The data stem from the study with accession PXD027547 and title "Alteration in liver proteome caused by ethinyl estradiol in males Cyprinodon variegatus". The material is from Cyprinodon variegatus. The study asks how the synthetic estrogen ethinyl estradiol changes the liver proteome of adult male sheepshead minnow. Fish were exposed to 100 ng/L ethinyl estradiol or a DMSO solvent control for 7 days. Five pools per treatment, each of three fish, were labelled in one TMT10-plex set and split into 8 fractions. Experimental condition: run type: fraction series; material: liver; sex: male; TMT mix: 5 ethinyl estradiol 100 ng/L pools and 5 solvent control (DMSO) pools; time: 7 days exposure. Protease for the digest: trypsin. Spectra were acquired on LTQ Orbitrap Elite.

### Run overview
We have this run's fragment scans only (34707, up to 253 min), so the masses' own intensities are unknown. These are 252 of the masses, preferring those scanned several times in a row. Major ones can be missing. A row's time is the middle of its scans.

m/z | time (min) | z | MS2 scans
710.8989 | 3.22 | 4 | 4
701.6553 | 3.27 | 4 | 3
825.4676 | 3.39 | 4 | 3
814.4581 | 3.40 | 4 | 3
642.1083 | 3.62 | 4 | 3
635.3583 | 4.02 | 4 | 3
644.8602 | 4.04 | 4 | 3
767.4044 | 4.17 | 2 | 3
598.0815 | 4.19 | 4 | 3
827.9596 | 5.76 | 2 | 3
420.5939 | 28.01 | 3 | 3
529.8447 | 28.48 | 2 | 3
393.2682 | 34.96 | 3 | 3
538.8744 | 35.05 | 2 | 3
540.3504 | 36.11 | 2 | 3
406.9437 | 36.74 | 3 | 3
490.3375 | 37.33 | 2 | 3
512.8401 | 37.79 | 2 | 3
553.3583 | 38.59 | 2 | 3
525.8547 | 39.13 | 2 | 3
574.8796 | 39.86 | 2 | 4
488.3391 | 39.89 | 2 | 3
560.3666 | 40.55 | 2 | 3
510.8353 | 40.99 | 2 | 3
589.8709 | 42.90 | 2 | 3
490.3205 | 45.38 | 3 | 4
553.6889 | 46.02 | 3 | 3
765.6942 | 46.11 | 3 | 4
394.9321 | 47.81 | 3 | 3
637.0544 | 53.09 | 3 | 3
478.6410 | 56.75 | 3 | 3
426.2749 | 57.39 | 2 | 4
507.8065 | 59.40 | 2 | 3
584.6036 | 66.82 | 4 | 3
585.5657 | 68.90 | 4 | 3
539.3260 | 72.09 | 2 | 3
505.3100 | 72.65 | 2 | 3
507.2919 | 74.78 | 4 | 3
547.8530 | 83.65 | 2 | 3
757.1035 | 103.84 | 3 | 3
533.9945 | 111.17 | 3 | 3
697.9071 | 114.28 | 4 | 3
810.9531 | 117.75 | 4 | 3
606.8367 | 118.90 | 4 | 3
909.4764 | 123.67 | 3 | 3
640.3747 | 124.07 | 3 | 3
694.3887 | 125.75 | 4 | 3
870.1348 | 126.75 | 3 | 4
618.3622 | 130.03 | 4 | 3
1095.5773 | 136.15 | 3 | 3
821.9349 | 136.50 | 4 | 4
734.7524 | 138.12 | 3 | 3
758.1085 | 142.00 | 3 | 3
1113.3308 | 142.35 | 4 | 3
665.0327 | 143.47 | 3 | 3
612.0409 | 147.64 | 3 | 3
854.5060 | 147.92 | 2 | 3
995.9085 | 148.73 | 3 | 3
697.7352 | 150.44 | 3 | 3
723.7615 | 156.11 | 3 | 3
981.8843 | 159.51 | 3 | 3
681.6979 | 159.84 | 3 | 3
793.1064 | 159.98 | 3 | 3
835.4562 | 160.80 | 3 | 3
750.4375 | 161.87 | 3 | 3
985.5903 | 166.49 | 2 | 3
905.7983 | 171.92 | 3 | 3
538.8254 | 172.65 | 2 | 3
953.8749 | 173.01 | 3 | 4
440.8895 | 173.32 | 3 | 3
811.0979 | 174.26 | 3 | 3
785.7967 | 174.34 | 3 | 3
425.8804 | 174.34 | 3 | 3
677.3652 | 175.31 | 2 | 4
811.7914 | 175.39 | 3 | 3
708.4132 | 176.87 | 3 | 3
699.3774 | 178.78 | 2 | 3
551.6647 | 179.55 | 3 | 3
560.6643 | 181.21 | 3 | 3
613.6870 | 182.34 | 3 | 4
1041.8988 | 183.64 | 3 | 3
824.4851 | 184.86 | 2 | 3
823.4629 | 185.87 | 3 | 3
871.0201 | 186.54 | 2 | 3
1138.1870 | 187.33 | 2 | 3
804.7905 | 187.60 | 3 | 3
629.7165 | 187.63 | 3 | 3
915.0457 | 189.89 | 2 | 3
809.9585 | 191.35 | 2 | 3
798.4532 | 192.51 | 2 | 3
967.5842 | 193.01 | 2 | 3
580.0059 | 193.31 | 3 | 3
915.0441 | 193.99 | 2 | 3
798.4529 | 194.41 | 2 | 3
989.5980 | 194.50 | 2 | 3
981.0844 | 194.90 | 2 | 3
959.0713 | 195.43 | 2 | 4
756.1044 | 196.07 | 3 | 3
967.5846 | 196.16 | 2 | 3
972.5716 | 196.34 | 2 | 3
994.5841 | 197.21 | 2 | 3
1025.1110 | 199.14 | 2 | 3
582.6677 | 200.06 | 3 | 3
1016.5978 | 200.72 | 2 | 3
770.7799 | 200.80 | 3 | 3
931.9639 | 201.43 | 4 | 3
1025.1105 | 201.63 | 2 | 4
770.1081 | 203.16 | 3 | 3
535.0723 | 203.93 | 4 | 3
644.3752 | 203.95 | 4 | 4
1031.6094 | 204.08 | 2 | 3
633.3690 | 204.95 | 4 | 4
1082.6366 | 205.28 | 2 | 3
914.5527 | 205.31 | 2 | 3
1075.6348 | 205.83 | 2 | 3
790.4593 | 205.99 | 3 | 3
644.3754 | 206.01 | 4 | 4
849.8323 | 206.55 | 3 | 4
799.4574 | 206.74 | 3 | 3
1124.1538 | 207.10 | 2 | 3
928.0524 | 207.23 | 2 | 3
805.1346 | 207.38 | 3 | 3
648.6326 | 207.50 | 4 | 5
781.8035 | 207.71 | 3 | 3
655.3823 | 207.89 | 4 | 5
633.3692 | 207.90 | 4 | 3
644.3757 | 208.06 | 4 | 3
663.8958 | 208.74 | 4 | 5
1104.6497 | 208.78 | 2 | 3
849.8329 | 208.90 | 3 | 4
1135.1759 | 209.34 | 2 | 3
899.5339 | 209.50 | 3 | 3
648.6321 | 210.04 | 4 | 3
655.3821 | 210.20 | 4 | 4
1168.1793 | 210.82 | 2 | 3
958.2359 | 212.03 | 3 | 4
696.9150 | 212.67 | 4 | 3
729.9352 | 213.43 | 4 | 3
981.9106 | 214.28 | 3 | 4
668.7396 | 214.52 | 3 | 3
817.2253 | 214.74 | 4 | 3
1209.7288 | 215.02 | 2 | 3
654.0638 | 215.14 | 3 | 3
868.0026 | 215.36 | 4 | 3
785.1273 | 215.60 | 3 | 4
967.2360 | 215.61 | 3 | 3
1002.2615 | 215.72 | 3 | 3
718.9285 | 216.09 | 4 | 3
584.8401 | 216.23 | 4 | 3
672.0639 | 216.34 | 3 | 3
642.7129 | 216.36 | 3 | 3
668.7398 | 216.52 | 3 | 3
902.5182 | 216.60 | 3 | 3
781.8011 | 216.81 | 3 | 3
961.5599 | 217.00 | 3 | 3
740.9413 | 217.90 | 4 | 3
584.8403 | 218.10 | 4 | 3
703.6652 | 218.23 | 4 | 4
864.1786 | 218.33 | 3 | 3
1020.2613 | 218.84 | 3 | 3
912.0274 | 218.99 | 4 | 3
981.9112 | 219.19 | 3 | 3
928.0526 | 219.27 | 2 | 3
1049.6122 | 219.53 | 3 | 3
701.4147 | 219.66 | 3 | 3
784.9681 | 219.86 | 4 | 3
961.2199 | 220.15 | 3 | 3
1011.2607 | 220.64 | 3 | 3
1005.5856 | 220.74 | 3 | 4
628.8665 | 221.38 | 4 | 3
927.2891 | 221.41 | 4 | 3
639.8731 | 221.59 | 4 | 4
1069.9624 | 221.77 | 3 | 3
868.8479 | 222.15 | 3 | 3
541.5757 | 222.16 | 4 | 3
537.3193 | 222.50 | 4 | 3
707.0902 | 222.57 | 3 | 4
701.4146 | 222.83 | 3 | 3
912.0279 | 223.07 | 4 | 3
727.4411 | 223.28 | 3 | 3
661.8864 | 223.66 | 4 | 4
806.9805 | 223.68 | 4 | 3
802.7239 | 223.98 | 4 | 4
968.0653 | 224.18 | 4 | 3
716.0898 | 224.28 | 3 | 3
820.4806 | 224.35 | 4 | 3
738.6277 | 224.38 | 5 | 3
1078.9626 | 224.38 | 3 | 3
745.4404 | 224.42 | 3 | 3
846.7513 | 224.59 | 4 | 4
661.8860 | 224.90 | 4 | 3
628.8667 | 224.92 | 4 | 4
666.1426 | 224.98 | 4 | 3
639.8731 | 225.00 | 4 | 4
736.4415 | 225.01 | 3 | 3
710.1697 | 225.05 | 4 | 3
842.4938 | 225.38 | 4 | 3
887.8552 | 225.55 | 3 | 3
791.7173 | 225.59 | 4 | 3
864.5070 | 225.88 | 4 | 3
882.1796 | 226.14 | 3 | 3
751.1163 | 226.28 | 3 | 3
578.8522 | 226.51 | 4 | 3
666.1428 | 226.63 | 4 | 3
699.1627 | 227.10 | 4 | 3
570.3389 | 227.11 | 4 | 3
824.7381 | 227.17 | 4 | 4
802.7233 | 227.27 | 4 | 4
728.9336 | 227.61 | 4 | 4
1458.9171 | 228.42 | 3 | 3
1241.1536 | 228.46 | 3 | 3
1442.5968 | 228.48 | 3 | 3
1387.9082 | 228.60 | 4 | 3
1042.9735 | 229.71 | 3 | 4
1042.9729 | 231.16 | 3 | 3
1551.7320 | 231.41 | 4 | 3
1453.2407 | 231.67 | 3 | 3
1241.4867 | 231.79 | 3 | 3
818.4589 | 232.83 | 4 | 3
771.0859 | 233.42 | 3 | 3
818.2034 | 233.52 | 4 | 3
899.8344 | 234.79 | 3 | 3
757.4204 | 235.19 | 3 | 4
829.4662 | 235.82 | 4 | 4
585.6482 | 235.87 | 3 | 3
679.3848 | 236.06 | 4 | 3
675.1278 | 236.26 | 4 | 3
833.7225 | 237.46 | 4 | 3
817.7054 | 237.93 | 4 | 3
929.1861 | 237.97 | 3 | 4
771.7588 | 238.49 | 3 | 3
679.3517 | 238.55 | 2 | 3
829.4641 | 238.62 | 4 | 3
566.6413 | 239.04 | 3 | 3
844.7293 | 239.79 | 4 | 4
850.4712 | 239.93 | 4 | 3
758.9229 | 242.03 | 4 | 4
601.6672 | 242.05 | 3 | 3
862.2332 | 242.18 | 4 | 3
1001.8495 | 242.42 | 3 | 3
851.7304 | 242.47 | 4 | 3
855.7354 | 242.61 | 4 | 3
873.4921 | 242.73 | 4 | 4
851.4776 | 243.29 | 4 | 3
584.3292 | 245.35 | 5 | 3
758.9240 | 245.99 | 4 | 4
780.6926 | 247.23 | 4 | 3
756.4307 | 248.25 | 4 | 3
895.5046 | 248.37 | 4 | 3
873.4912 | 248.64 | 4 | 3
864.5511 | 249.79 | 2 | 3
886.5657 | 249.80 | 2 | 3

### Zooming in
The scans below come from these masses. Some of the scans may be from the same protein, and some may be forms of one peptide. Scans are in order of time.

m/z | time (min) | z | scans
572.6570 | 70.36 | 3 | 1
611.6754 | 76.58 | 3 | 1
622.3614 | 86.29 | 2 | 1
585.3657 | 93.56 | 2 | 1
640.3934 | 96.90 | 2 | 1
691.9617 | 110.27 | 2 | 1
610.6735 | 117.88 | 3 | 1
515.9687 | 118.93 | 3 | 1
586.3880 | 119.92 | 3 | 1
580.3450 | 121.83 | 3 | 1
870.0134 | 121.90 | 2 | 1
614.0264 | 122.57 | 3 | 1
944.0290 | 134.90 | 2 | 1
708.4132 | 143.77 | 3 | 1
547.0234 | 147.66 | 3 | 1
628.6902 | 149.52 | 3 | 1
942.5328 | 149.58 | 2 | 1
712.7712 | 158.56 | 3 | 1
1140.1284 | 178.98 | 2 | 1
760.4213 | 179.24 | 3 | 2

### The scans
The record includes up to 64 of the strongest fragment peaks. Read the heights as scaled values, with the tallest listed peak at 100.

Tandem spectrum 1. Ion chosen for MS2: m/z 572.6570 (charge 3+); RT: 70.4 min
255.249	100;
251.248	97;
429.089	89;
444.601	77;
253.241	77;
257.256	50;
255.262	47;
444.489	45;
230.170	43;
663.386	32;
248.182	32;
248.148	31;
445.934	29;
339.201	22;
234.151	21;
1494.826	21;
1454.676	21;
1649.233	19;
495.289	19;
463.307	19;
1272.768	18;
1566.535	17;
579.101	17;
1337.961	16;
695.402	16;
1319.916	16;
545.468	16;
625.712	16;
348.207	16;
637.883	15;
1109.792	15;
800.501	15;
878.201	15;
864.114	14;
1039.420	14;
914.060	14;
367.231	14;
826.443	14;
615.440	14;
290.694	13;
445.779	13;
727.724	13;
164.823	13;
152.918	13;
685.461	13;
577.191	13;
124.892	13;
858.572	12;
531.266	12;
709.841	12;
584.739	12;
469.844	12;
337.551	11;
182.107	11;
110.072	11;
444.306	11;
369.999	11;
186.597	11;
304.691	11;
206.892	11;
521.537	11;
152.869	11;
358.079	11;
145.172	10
Peaks accounted for: 463.307 y2 | 663.386 y4 | 367.231 b1 | 495.289 b2 | 248.148 b2++ | 304.691 b3++ | 695.402 b4 | 348.207 b4++ | 826.443 b5 | 339.201 b4-H2O++ | 110.072 imm(H) | 230.170 whole tag
Best hit: [+229.1629]-HQISMQVAESK[+229.1629], 0.90
Protein: 1-acylglycerol-3-phosphate O-acyltransferase 3 (A0A3Q2D6Z4)

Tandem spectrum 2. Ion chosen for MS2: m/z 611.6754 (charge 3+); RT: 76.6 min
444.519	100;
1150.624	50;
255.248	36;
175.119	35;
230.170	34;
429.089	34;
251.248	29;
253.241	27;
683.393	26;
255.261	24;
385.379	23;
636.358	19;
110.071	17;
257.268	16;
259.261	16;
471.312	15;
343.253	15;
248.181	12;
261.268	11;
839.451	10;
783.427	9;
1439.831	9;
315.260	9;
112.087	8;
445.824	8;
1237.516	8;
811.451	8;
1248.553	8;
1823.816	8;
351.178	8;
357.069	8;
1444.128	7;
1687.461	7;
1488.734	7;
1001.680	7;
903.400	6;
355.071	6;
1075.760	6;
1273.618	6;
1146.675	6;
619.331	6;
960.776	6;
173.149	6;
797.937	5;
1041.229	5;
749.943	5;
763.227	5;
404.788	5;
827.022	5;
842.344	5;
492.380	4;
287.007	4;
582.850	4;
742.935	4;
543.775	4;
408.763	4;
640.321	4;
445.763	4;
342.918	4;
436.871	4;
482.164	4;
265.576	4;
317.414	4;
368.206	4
Peaks accounted for: 175.119 y1 | 636.358 y6 | 783.427 y7 | 1150.624 y10 | 343.253 b1 | 471.312 b2 | 683.393 b4 | 619.331 y6-NH3 | 315.260 a1 | 368.206 internal PNR | 110.071 imm(H) | 112.087 imm(R-NH3) | 230.170 whole tag
Best hit: [+229.1629]-LQPDPNRFPGGIHR, 0.90
Protein: Alpha-galactosidase (A0A3Q2CIR8)

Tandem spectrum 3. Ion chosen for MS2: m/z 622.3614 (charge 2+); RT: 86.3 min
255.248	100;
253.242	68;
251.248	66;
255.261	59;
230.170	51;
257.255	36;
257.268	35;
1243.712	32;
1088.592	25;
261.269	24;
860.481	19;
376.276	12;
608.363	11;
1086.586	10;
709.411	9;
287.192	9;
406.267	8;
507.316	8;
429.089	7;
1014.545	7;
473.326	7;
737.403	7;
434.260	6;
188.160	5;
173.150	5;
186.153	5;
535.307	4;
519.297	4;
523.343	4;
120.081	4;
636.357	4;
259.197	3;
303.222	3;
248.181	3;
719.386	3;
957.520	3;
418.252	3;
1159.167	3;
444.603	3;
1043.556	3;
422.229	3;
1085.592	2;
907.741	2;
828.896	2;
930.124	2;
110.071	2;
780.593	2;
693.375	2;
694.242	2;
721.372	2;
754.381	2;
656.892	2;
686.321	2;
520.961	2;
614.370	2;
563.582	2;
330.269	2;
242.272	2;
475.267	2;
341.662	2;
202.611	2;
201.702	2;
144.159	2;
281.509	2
Peaks accounted for: 376.276 y1 | 507.316 y2 | 608.363 y3 | 709.411 y4 | 957.520 y6 | 287.192 b1 | 434.260 b2 | 535.307 b3 | 636.357 b4 | 737.403 b5 | 719.386 b5-H2O | 259.197 a1 | 406.267 a2 | 1243.712 parent | 120.081 imm(F) | 230.170 whole tag
Best hit: [+229.1629]-GFTTTMK[+229.1629], 0.90
Protein: 1-acylglycerol-3-phosphate O-acyltransferase 3 (A0A3Q2D6Z4)

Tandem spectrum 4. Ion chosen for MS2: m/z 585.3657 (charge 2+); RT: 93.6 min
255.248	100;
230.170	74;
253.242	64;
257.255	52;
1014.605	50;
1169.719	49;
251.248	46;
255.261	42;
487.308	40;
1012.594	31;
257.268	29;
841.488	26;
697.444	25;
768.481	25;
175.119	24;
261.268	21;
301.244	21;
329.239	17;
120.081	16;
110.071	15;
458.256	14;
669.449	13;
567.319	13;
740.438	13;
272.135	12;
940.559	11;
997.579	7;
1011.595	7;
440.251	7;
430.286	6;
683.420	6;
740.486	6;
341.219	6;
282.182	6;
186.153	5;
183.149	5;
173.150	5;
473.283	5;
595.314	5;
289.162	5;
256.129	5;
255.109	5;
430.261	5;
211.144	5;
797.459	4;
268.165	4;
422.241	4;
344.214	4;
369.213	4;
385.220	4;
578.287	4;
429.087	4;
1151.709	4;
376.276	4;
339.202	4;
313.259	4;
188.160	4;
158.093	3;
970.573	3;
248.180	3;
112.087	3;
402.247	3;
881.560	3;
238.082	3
Peaks accounted for: 175.119 y1 | 289.162 y2 | 402.247 y3 | 473.283 y4 | 683.420 y6 | 740.438 y7 | 841.488 y8 | 329.239 b1 | 430.286 b2 | 487.308 b3 | 697.444 b5 | 768.481 b6 | 881.560 b7 | 158.093 y1-NH3 | 272.135 y2-NH3 | 385.220 y3-NH3 | 301.244 a1 | 669.449 a5 | 740.486 a6 | 1169.719 parent | 256.129 internal TGP | 268.165 internal GPL | 282.182 internal PLA | 339.202 internal GPLA | 369.213 internal TGPL | 112.087 imm(R-NH3) | 230.170 whole tag
Best hit: [+229.1629]-VTGPLALNR, 0.99
Protein: Large ribosomal subunit protein eL6 (A0A3Q2EC37)

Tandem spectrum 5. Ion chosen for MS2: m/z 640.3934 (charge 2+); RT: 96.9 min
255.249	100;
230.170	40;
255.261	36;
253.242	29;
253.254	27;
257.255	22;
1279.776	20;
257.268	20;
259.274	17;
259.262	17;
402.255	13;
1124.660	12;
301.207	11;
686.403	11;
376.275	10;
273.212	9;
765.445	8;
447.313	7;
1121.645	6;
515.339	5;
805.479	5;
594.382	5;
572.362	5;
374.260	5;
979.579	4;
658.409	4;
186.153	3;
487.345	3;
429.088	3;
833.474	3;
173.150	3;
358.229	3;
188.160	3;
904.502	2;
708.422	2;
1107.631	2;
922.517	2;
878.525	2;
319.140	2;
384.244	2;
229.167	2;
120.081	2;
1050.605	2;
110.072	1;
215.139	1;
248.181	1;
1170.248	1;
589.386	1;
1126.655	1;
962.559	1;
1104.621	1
Peaks accounted for: 376.275 y1 | 447.313 y2 | 594.382 y3 | 708.422 y4 | 765.445 y5 | 878.525 y6 | 979.579 y7 | 301.207 b1 | 402.255 b2 | 515.339 b3 | 572.362 b4 | 686.403 b5 | 833.474 b6 | 904.502 b7 | 962.559 y7-NH3 | 384.244 b2-H2O | 273.212 a1 | 374.260 a2 | 487.345 a3 | 658.409 a5 | 805.479 a6 | 1279.776 parent | 319.140 internal GNF | 120.081 imm(F) | 230.170 whole tag
Best hit: [+229.1629]-ATLGNFAK[+229.1629], 0.99
Protein: Small ribosomal subunit protein uS5 (A0A3Q2G9R7)

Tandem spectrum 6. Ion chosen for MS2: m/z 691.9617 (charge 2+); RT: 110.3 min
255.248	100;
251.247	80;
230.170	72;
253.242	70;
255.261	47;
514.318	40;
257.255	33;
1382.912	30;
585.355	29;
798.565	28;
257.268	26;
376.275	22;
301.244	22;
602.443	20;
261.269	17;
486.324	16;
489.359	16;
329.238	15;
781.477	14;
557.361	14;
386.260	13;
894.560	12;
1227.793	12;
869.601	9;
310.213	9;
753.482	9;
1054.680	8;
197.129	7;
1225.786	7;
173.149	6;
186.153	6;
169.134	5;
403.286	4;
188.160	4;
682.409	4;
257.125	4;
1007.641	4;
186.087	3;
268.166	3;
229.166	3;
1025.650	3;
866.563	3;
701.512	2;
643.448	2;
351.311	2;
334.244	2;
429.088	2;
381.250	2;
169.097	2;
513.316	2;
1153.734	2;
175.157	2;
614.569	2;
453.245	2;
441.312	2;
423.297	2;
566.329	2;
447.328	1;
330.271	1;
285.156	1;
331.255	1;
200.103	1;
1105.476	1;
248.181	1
Peaks accounted for: 376.275 y1 | 489.359 y2 | 602.443 y3 | 701.512 y4 | 798.565 y5 | 869.601 y6 | 1054.680 y8 | 329.238 b1 | 386.260 b2 | 514.318 b3 | 585.355 b4 | 682.409 b5 | 781.477 b6 | 894.560 b7 | 1007.641 b8 | 301.244 a1 | 486.324 a3 | 557.361 a4 | 753.482 a6 | 866.563 a7 | 1382.912 parent | 257.125 internal GQA | 268.166 internal APV | 310.213 internal PVL | 381.250 internal APVL | 423.297 internal PVLL | 230.170 whole tag
Best hit: [+229.1629]-VGQAPVLLK[+229.1629], 0.99
Protein: Crystallin, lambda 1 (A0A3Q2D7C1)

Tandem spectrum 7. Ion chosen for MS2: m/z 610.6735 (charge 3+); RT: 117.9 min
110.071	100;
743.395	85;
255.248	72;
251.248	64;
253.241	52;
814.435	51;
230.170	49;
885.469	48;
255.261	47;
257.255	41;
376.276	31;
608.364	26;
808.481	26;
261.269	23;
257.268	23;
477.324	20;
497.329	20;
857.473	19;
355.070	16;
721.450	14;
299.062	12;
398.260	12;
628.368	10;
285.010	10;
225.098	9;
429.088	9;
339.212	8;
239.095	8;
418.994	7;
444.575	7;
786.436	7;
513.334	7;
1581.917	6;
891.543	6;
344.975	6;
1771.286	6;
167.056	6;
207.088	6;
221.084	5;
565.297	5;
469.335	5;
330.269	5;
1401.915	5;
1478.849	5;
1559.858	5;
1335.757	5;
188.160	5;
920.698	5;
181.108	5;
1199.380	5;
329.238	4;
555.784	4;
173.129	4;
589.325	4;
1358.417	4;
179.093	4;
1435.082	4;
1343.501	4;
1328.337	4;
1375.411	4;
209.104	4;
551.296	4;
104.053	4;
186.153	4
Peaks accounted for: 376.276 y1 | 477.324 y2 | 608.364 y3 | 721.450 y4 | 808.481 y5 | 398.260 b2 | 497.329 b3 | 628.368 b4 | 743.395 b5 | 814.435 b6 | 885.469 b7 | 469.335 a3 | 786.436 a6 | 857.473 a7 | 181.108 internal AH-CO | 207.088 internal HS-H2O | 209.104 internal AH | 225.098 internal HS | 104.053 imm(M) | 110.071 imm(H) | 230.170 whole tag
Best hit: [+229.1629]-PAVMDAAHSLMTK[+229.1629], 0.99
Protein: Crystallin, lambda 1 (A0A3Q2D7C1)

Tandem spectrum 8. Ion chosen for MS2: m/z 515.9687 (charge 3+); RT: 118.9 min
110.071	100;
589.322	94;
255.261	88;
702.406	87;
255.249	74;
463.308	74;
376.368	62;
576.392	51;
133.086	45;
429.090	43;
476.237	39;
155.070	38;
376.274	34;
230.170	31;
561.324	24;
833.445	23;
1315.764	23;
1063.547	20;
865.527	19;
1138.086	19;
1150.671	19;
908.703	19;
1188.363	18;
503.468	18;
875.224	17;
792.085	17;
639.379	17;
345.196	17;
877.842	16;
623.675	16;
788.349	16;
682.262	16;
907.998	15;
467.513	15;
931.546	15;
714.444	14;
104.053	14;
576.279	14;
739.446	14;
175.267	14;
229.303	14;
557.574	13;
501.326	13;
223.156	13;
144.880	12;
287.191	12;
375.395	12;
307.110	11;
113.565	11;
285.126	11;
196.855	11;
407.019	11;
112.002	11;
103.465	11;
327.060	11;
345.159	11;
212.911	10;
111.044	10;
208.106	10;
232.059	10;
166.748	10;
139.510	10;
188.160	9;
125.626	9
Peaks accounted for: 376.274 y1 | 463.308 y2 | 576.392 y3 | 345.196 b1 | 476.237 b2 | 589.322 b3 | 702.406 b4 | 833.445 b5 | 561.324 a3 | 104.053 imm(M) | 110.071 imm(H) | 230.170 whole tag
Best hit: [+229.1629]-DMLLMHLSK[+229.1629], 0.99
Protein: Crystallin, lambda 1 (A0A3Q2D7C1)

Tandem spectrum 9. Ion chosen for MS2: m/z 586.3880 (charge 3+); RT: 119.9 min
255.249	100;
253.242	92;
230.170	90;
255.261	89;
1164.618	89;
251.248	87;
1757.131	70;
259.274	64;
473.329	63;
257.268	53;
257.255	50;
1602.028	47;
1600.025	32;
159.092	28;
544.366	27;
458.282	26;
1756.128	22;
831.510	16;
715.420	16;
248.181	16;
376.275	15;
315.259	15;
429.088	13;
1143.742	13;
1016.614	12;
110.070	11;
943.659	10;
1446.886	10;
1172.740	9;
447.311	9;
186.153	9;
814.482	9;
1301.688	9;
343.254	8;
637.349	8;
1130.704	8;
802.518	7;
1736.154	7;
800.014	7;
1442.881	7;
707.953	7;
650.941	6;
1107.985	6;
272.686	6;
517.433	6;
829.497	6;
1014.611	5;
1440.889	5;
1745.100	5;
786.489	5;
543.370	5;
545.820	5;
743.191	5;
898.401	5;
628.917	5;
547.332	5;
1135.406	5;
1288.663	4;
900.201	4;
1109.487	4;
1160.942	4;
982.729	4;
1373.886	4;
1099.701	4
Peaks accounted for: 376.275 y1 | 473.329 y2 | 943.659 y4 | 707.953 y9++ | 343.254 b1 | 458.282 b2 | 715.420 b5 | 814.482 b6 | 315.259 a1 | 543.370 a3 | 786.489 a6 | 230.170 whole tag
Best hit: [+229.1629]-IDISGVK[+229.1629]LPK[+229.1629], 0.85; alternatively another sequence or form, 0.15
Protein: Large ribosomal subunit protein eL6 (A0A3Q2EC37)

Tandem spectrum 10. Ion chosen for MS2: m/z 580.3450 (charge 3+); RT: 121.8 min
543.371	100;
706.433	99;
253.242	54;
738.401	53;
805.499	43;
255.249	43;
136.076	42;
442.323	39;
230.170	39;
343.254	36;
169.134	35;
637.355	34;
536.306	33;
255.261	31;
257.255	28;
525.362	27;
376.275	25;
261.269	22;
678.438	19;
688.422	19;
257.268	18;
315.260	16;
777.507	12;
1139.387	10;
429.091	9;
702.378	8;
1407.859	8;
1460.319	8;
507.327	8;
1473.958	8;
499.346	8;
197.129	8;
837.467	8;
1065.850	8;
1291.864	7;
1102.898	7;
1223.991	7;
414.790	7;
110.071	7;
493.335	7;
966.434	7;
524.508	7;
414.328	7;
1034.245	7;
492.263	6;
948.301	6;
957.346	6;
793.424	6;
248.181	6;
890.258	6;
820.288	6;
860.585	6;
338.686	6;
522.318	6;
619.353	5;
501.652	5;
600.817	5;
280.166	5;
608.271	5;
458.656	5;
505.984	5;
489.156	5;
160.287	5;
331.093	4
Peaks accounted for: 376.275 y1 | 536.306 y2 | 637.355 y3 | 738.401 y4 | 837.467 y5 | 343.254 b1 | 442.323 b2 | 543.371 b3 | 706.433 b4 | 805.499 b5 | 525.362 b3-H2O | 688.422 b4-H2O | 315.260 a1 | 414.328 a2 | 678.438 a4 | 777.507 a5 | 169.134 internal VP-CO | 197.129 internal VP | 136.076 imm(Y) | 230.170 whole tag
Best hit: [+229.1629]-LVTYVPVTTC[+57.0215]K[+229.1629], 0.99
Protein: Large ribosomal subunit protein eL31 (A0A3Q2E6W8)

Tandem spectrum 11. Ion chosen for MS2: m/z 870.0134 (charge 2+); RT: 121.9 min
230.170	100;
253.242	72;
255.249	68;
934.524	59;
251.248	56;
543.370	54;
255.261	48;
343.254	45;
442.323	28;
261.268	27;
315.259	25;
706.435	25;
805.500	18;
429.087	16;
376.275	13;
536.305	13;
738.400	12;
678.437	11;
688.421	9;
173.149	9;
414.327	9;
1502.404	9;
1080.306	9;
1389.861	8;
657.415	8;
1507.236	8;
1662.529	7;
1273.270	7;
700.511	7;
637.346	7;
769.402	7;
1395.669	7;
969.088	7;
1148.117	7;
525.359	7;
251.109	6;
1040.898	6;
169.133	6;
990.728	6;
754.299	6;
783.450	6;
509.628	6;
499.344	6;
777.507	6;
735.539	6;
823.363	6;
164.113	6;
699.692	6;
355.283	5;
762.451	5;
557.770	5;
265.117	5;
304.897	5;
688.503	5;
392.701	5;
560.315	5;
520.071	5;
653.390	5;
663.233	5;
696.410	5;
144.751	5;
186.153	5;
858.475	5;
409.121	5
Same neutral mass as scan 10, at another charge and at about the same time. Shared peaks include scan 10's b2, b3, b4, b5, y1, y2, y3 and y4.
Peaks accounted for: 376.275 y1 | 536.305 y2 | 637.346 y3 | 738.400 y4 | 934.524 y6 | 343.254 b1 | 442.323 b2 | 543.370 b3 | 706.435 b4 | 805.500 b5 | 525.359 b3-H2O | 688.421 b4-H2O | 315.259 a1 | 414.327 a2 | 678.437 a4 | 777.507 a5 | 230.170 whole tag
Best hit: [+229.1629]-LVTYVPVTTC[+57.0215]K[+229.1629], 0.99
Protein: Large ribosomal subunit protein eL31 (A0A3Q2E6W8)

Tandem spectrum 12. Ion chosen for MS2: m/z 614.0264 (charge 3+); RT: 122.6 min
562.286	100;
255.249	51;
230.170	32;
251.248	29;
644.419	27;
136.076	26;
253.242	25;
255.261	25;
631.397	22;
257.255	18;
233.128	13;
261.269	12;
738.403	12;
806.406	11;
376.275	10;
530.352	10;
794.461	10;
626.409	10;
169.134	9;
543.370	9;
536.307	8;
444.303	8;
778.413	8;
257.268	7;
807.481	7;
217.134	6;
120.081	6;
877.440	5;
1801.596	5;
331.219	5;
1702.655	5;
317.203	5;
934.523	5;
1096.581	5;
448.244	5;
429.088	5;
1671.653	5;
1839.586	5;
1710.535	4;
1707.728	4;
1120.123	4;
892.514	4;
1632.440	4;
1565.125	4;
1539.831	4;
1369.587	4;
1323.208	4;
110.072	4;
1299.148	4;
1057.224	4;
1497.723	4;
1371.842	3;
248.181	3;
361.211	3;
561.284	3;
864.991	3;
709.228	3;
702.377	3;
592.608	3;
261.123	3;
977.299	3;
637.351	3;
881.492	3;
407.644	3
Relative to scan 10, the neutral mass is about 101.04 Da heavier. Shared peaks include that scan's y1, y2, y3 and y4. Moved by the same mass: that scan's b1 to 444.303 (b2 here), b2 to 543.370 (b3 here), b3 to 644.419 (b4 here), b4 to 807.481 (b5 here).
Peaks accounted for: 376.275 y1 | 536.307 y2 | 637.351 y3 | 738.403 y4 | 934.523 y6 | 331.219 b1 | 444.303 b2 | 543.370 b3 | 644.419 b4 | 807.481 b5 | 626.409 b4-H2O | 136.076 imm(Y) | 230.170 whole tag
Best hit: [+229.1629]-TLVTYVPVTTC[+57.0215]K[+229.1629], 0.99
Protein: Large ribosomal subunit protein eL31 (A0A3Q2E6W8)

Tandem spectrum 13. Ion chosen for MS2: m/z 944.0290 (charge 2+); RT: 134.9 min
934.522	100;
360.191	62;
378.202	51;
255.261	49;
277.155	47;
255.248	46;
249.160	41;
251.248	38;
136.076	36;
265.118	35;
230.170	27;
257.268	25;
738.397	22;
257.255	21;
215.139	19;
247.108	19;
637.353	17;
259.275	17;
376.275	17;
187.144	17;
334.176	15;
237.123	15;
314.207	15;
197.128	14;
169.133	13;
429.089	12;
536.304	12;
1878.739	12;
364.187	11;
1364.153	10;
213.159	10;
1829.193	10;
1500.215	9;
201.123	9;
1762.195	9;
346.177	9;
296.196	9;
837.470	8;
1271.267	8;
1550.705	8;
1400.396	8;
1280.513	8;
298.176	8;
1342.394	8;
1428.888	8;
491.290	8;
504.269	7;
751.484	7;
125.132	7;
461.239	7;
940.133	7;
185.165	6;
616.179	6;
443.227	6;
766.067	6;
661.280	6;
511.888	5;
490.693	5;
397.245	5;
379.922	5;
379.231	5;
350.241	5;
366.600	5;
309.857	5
Compared with scan 12, this peptide measures about 46.99 Da heavier. Recurring here: scan 12's y1, y2, y3, y4 and y6. Moved by the same mass: that scan's b1 to 378.202 (b3 here), b2 to 491.290 (b4 here).
Peaks accounted for: 376.275 y1 | 536.304 y2 | 637.353 y3 | 738.397 y4 | 837.470 y5 | 934.522 y6 | 277.155 b2 | 378.202 b3 | 491.290 b4 | 360.191 b3-H2O | 249.160 a2 | 296.196 internal VPV | 298.176 internal PVT | 314.207 internal TLV | 346.177 internal VTY-H2O | 364.187 internal VTY | 397.245 internal VPVT | 461.239 internal TYVP | 136.076 imm(Y) | 230.170 whole tag
Best hit: LYTLVTYVPVTTC[+57.0215]K[+229.1629], 0.99
Protein: Large ribosomal subunit protein eL31 (A0A3Q2E6W8)

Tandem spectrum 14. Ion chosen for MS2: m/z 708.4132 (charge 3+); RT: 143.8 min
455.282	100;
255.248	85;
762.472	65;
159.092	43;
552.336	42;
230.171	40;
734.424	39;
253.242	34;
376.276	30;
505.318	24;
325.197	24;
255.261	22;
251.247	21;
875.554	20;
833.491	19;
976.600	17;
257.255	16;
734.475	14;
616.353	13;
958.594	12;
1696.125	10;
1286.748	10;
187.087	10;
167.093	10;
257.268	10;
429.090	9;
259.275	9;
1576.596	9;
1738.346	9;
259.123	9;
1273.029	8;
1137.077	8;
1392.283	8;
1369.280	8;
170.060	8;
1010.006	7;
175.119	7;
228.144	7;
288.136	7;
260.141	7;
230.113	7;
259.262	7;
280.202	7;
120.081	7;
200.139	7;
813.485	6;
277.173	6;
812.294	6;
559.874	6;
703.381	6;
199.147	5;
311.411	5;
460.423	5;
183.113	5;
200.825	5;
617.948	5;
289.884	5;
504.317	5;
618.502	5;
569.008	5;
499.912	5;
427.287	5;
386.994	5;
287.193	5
Peaks accounted for: 376.276 y1 | 505.318 y2 | 734.424 y4 | 833.491 y5 | 287.193 b1 | 455.282 b3 | 552.336 b4 | 762.472 b6 | 875.554 b7 | 976.600 b8 | 616.353 y3-NH3 | 958.594 b8-H2O | 427.287 a3 | 734.475 a6 | 230.113 internal TQ | 260.141 internal TW-CO | 288.136 internal TW | 159.092 imm(W) | 230.171 whole tag
Best hit: [+229.1629]-GPAPPLLTWQVTQEK[+229.1629], 0.99
Protein: Solute carrier family 13 member 5a (A0A3Q2E0U1)

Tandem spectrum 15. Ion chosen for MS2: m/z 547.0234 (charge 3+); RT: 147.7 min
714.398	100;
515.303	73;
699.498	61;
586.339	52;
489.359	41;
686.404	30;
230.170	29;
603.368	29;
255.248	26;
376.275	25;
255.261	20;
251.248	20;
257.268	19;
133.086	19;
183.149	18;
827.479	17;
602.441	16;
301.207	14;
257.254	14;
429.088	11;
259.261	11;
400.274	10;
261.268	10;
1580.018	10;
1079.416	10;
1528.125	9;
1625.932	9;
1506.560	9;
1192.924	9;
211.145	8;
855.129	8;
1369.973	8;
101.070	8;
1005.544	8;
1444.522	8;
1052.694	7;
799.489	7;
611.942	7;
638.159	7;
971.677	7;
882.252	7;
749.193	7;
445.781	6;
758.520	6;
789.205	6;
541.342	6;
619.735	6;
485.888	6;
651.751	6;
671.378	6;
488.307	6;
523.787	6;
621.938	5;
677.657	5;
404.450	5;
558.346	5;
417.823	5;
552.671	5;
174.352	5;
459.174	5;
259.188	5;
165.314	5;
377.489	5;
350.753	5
Peaks accounted for: 376.275 y1 | 489.359 y2 | 602.441 y3 | 699.498 y4 | 301.207 b1 | 400.274 b2 | 515.303 b3 | 586.339 b4 | 714.398 b5 | 827.479 b6 | 558.346 a4 | 686.404 a5 | 799.489 a6 | 541.342 parent-NH3+++ | 183.149 internal LP-CO | 211.145 internal LP | 101.070 imm(Q) | 230.170 whole tag
Best hit: [+229.1629]-AVDAQILPLIK[+229.1629], 0.99
Protein: Large ribosomal subunit protein eL6 (A0A3Q2EC37)

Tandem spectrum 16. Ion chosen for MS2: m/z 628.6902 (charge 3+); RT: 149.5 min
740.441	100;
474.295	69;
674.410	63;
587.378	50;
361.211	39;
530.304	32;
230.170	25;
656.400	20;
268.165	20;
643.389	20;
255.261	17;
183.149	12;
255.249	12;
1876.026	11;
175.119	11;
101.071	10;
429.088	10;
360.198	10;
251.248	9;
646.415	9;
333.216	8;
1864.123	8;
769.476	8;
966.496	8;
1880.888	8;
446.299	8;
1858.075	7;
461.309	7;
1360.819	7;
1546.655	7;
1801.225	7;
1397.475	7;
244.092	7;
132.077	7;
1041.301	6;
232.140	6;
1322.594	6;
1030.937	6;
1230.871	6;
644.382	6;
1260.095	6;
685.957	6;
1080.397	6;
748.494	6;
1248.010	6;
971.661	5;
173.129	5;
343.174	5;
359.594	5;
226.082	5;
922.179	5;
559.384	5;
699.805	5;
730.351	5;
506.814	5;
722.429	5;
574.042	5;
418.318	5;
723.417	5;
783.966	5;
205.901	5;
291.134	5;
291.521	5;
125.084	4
Peaks accounted for: 175.119 y1 | 232.140 y2 | 360.198 y3 | 530.304 y5 | 643.389 y6 | 740.441 y7 | 361.211 b1 | 474.295 b2 | 587.378 b3 | 674.410 b4 | 343.174 y3-NH3 | 723.417 y7-NH3 | 966.496 y9-NH3 | 656.400 b4-H2O | 333.216 a1 | 446.299 a2 | 559.384 a3 | 646.415 a4 | 244.092 internal QD | 268.165 internal PLG | 101.071 imm(Q) | 230.170 whole tag
Best hit: [+229.1629]-MIISINQDPLGIQGR, 0.99
Protein: Alpha-galactosidase (A0A3Q2CIR8)

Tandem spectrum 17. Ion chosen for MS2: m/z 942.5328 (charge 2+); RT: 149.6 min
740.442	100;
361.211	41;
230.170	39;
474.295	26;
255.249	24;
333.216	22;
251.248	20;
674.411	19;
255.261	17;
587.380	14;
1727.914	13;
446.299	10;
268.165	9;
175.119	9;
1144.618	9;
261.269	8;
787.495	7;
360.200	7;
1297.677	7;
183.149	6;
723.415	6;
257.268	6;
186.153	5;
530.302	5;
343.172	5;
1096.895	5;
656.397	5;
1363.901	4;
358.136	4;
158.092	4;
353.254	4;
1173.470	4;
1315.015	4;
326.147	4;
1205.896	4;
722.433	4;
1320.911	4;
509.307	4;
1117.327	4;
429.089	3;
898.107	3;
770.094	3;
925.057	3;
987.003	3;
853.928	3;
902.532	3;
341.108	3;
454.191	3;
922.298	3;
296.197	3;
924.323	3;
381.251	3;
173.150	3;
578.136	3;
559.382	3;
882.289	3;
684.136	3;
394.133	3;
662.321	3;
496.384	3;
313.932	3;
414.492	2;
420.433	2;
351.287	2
The same neutral mass as scan 16, in a different charge state and at about the same time. Shared peaks include scan 16's b1, b2, b3, b4, y1, y3, y5 and y7.
Peaks accounted for: 175.119 y1 | 360.200 y3 | 530.302 y5 | 740.442 y7 | 1297.677 y12 | 361.211 b1 | 474.295 b2 | 587.380 b3 | 674.411 b4 | 787.495 b5 | 1144.618 b8 | 158.092 y1-NH3 | 343.172 y3-NH3 | 723.415 y7-NH3 | 656.397 b4-H2O | 333.216 a1 | 446.299 a2 | 559.382 a3 | 268.165 internal PLG | 358.136 internal NQD | 381.251 internal PLGI | 509.307 internal PLGIQ | 230.170 whole tag
Best hit: [+229.1629]-MIISINQDPLGIQGR, 0.99
Protein: Alpha-galactosidase (A0A3Q2CIR8)

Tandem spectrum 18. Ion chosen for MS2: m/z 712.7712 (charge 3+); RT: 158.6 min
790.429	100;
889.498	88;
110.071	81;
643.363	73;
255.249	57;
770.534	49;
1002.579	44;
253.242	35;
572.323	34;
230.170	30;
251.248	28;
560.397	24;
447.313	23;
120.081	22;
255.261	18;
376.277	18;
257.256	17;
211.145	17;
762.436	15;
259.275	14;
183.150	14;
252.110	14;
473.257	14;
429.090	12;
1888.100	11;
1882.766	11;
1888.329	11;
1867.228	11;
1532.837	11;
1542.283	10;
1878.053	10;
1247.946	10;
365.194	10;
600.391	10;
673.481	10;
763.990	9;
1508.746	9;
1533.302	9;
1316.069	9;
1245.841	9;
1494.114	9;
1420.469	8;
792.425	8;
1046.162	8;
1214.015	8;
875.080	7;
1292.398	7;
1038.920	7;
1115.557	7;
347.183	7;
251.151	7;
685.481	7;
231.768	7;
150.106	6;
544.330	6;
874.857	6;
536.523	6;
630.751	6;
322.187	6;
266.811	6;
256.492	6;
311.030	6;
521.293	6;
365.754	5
Peaks accounted for: 376.277 y1 | 447.313 y2 | 560.397 y3 | 673.481 y4 | 770.534 y5 | 473.257 b2 | 572.323 b3 | 643.363 b4 | 790.429 b5 | 889.498 b6 | 1002.579 b7 | 544.330 a3 | 762.436 a5 | 183.150 internal LP-CO | 211.145 internal LP | 251.151 internal IH | 252.110 internal HN | 365.194 internal IHN | 110.071 imm(H) | 120.081 imm(F) | 230.170 whole tag
Best hit: [+229.1629]-NEVAFVIHNLPIIAK[+229.1629], 0.99
Protein: selenide, water dikinase (A0A3Q2E3W0)

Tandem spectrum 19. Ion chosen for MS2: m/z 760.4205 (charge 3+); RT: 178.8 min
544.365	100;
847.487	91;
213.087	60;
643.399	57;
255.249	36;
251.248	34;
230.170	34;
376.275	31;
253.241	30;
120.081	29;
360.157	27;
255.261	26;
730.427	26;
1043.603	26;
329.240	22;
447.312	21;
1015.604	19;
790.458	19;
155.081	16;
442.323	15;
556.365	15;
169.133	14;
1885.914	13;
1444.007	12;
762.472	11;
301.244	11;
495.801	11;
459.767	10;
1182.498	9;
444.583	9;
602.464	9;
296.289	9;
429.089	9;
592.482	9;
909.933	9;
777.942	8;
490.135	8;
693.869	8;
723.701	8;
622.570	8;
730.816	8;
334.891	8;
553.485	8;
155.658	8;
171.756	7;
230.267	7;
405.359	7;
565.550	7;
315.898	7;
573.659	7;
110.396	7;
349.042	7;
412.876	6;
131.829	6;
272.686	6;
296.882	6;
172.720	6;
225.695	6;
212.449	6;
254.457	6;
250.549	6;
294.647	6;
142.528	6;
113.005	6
Peaks accounted for: 376.275 y1 | 447.312 y2 | 544.365 y3 | 272.686 y3++ | 730.427 y5 | 329.240 b1 | 442.323 b2 | 556.365 b3 | 643.399 b4 | 790.458 b5 | 847.487 b6 | 1043.603 b8 | 301.244 a1 | 762.472 a5 | 155.081 internal GP | 213.087 internal PD | 360.157 internal PDF | 120.081 imm(F) | 230.170 whole tag
Best hit: [+229.1629]-VLNSFGPVPDFFGEPAK[+229.1629], 0.99
Protein: Crystallin, lambda 1 (A0A3Q2D7C1)

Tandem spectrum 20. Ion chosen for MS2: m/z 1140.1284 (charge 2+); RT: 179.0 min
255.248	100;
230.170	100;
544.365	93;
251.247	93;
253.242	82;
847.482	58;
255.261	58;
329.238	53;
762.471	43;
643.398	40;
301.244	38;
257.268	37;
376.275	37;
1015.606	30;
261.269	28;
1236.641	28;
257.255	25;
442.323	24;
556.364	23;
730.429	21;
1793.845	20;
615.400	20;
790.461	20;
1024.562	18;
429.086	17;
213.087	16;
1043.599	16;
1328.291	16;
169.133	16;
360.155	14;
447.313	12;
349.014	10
The same neutral mass as scan 19, at another charge and at about the same time. The peaks in common include that scan's b4, b5, b6, b8, y1, y2, y3 and y5.
Peaks accounted for: 376.275 y1 | 447.313 y2 | 544.365 y3 | 730.429 y5 | 1024.562 y7 | 1236.641 y9 | 329.238 b1 | 442.323 b2 | 556.364 b3 | 643.398 b4 | 790.461 b5 | 847.482 b6 | 1043.599 b8 | 301.244 a1 | 615.400 a4 | 762.471 a5 | 1015.606 a8 | 360.155 internal PDF | 230.170 whole tag
Best hit: [+229.1629]-VLNSFGPVPDFFGEPAK[+229.1629], 0.99
Protein: Crystallin, lambda 1 (A0A3Q2D7C1)

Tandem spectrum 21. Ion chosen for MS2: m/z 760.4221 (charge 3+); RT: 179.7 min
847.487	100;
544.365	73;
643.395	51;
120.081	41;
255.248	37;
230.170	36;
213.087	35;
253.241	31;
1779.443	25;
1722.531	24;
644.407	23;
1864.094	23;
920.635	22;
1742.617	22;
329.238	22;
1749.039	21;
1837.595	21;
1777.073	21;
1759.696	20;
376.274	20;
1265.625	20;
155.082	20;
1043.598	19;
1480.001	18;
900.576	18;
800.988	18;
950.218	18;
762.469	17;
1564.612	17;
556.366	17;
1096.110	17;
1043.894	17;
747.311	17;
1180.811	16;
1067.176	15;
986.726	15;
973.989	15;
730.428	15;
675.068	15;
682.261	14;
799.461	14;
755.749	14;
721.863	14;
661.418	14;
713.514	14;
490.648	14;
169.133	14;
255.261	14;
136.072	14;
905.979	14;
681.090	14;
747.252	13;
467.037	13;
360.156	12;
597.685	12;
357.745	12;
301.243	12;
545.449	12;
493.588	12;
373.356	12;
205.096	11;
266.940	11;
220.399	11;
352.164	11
The same neutral mass as scan 20, at another charge. Recurring here: that scan's b1, b3, b4, b6, b8, y1, y3 and y5.
Peaks accounted for: 376.274 y1 | 544.365 y3 | 730.428 y5 | 329.238 b1 | 556.366 b3 | 643.395 b4 | 847.487 b6 | 1043.598 b8 | 301.243 a1 | 352.164 internal FFG | 360.156 internal PDF | 120.081 imm(F) | 230.170 whole tag
Best hit: [+229.1629]-VLNSFGPVPDFFGEPAK[+229.1629], 0.99
Protein: Crystallin, lambda 1 (A0A3Q2D7C1)

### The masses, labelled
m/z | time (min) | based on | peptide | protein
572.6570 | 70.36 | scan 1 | [+229.1629]-HQISMQVAESK[+229.1629] | 1-acylglycerol-3-phosphate O-acyltransferase 3 (A0A3Q2D6Z4)
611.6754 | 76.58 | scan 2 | [+229.1629]-LQPDPNRFPGGIHR | Alpha-galactosidase (A0A3Q2CIR8)
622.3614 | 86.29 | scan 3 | [+229.1629]-GFTTTMK[+229.1629] | 1-acylglycerol-3-phosphate O-acyltransferase 3 (A0A3Q2D6Z4)
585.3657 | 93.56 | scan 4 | [+229.1629]-VTGPLALNR | Large ribosomal subunit protein eL6 (A0A3Q2EC37)
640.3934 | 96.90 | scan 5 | [+229.1629]-ATLGNFAK[+229.1629] | Small ribosomal subunit protein uS5 (A0A3Q2G9R7)
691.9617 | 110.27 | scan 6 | [+229.1629]-VGQAPVLLK[+229.1629] | Crystallin, lambda 1 (A0A3Q2D7C1)
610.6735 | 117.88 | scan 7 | [+229.1629]-PAVMDAAHSLMTK[+229.1629] | Crystallin, lambda 1 (A0A3Q2D7C1)
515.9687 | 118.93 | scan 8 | [+229.1629]-DMLLMHLSK[+229.1629] | Crystallin, lambda 1 (A0A3Q2D7C1)
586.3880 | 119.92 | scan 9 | [+229.1629]-IDISGVK[+229.1629]LPK[+229.1629] | Large ribosomal subunit protein eL6 (A0A3Q2EC37)
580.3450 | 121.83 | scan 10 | [+229.1629]-LVTYVPVTTC[+57.0215]K[+229.1629] | Large ribosomal subunit protein eL31 (A0A3Q2E6W8)
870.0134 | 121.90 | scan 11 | [+229.1629]-LVTYVPVTTC[+57.0215]K[+229.1629] | Large ribosomal subunit protein eL31 (A0A3Q2E6W8)
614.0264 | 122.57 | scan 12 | [+229.1629]-TLVTYVPVTTC[+57.0215]K[+229.1629] | Large ribosomal subunit protein eL31 (A0A3Q2E6W8)
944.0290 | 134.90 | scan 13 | LYTLVTYVPVTTC[+57.0215]K[+229.1629] | Large ribosomal subunit protein eL31 (A0A3Q2E6W8)
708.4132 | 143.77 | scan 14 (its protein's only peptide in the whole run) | [+229.1629]-GPAPPLLTWQVTQEK[+229.1629] | Solute carrier family 13 member 5a (A0A3Q2E0U1) (rests on one peptide)
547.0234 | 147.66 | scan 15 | [+229.1629]-AVDAQILPLIK[+229.1629] | Large ribosomal subunit protein eL6 (A0A3Q2EC37)
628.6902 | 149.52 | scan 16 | [+229.1629]-MIISINQDPLGIQGR | Alpha-galactosidase (A0A3Q2CIR8)
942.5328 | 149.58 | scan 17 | [+229.1629]-MIISINQDPLGIQGR | Alpha-galactosidase (A0A3Q2CIR8)
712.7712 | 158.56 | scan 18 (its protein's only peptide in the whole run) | [+229.1629]-NEVAFVIHNLPIIAK[+229.1629] | selenide, water dikinase (A0A3Q2E3W0) (rests on one peptide)
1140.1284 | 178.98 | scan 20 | [+229.1629]-VLNSFGPVPDFFGEPAK[+229.1629] | Crystallin, lambda 1 (A0A3Q2D7C1)
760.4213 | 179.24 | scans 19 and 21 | [+229.1629]-VLNSFGPVPDFFGEPAK[+229.1629] | Crystallin, lambda 1 (A0A3Q2D7C1)

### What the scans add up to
- Scans 1 and 3: 2 peptides of 1-acylglycerol-3-phosphate O-acyltransferase 3 (A0A3Q2D6Z4). These scans cover residues 185-195 and 210-216 of its 377 residues.
- Scans 2, 16 and 17: 2 peptides of Alpha-galactosidase (A0A3Q2CIR8). These scans cover residues 93-106 and 303-317 of its 434 residues.
- Scans 4, 9 and 15: 3 peptides of Large ribosomal subunit protein eL6 (A0A3Q2EC37). These scans cover residues 146-154, 172-181 and 223-233 of its 259 residues.
- Scans 6, 7, 8, 19, 20 and 21: 4 peptides of Crystallin, lambda 1 (A0A3Q2D7C1). These scans cover residues 141-162, 238-254 and 279-287 of its 292 residues.
- Scans 10, 11, 12 and 13: 3 peptides of Large ribosomal subunit protein eL31 (A0A3Q2E6W8). These scans cover residues 108-121 of its 131 residues.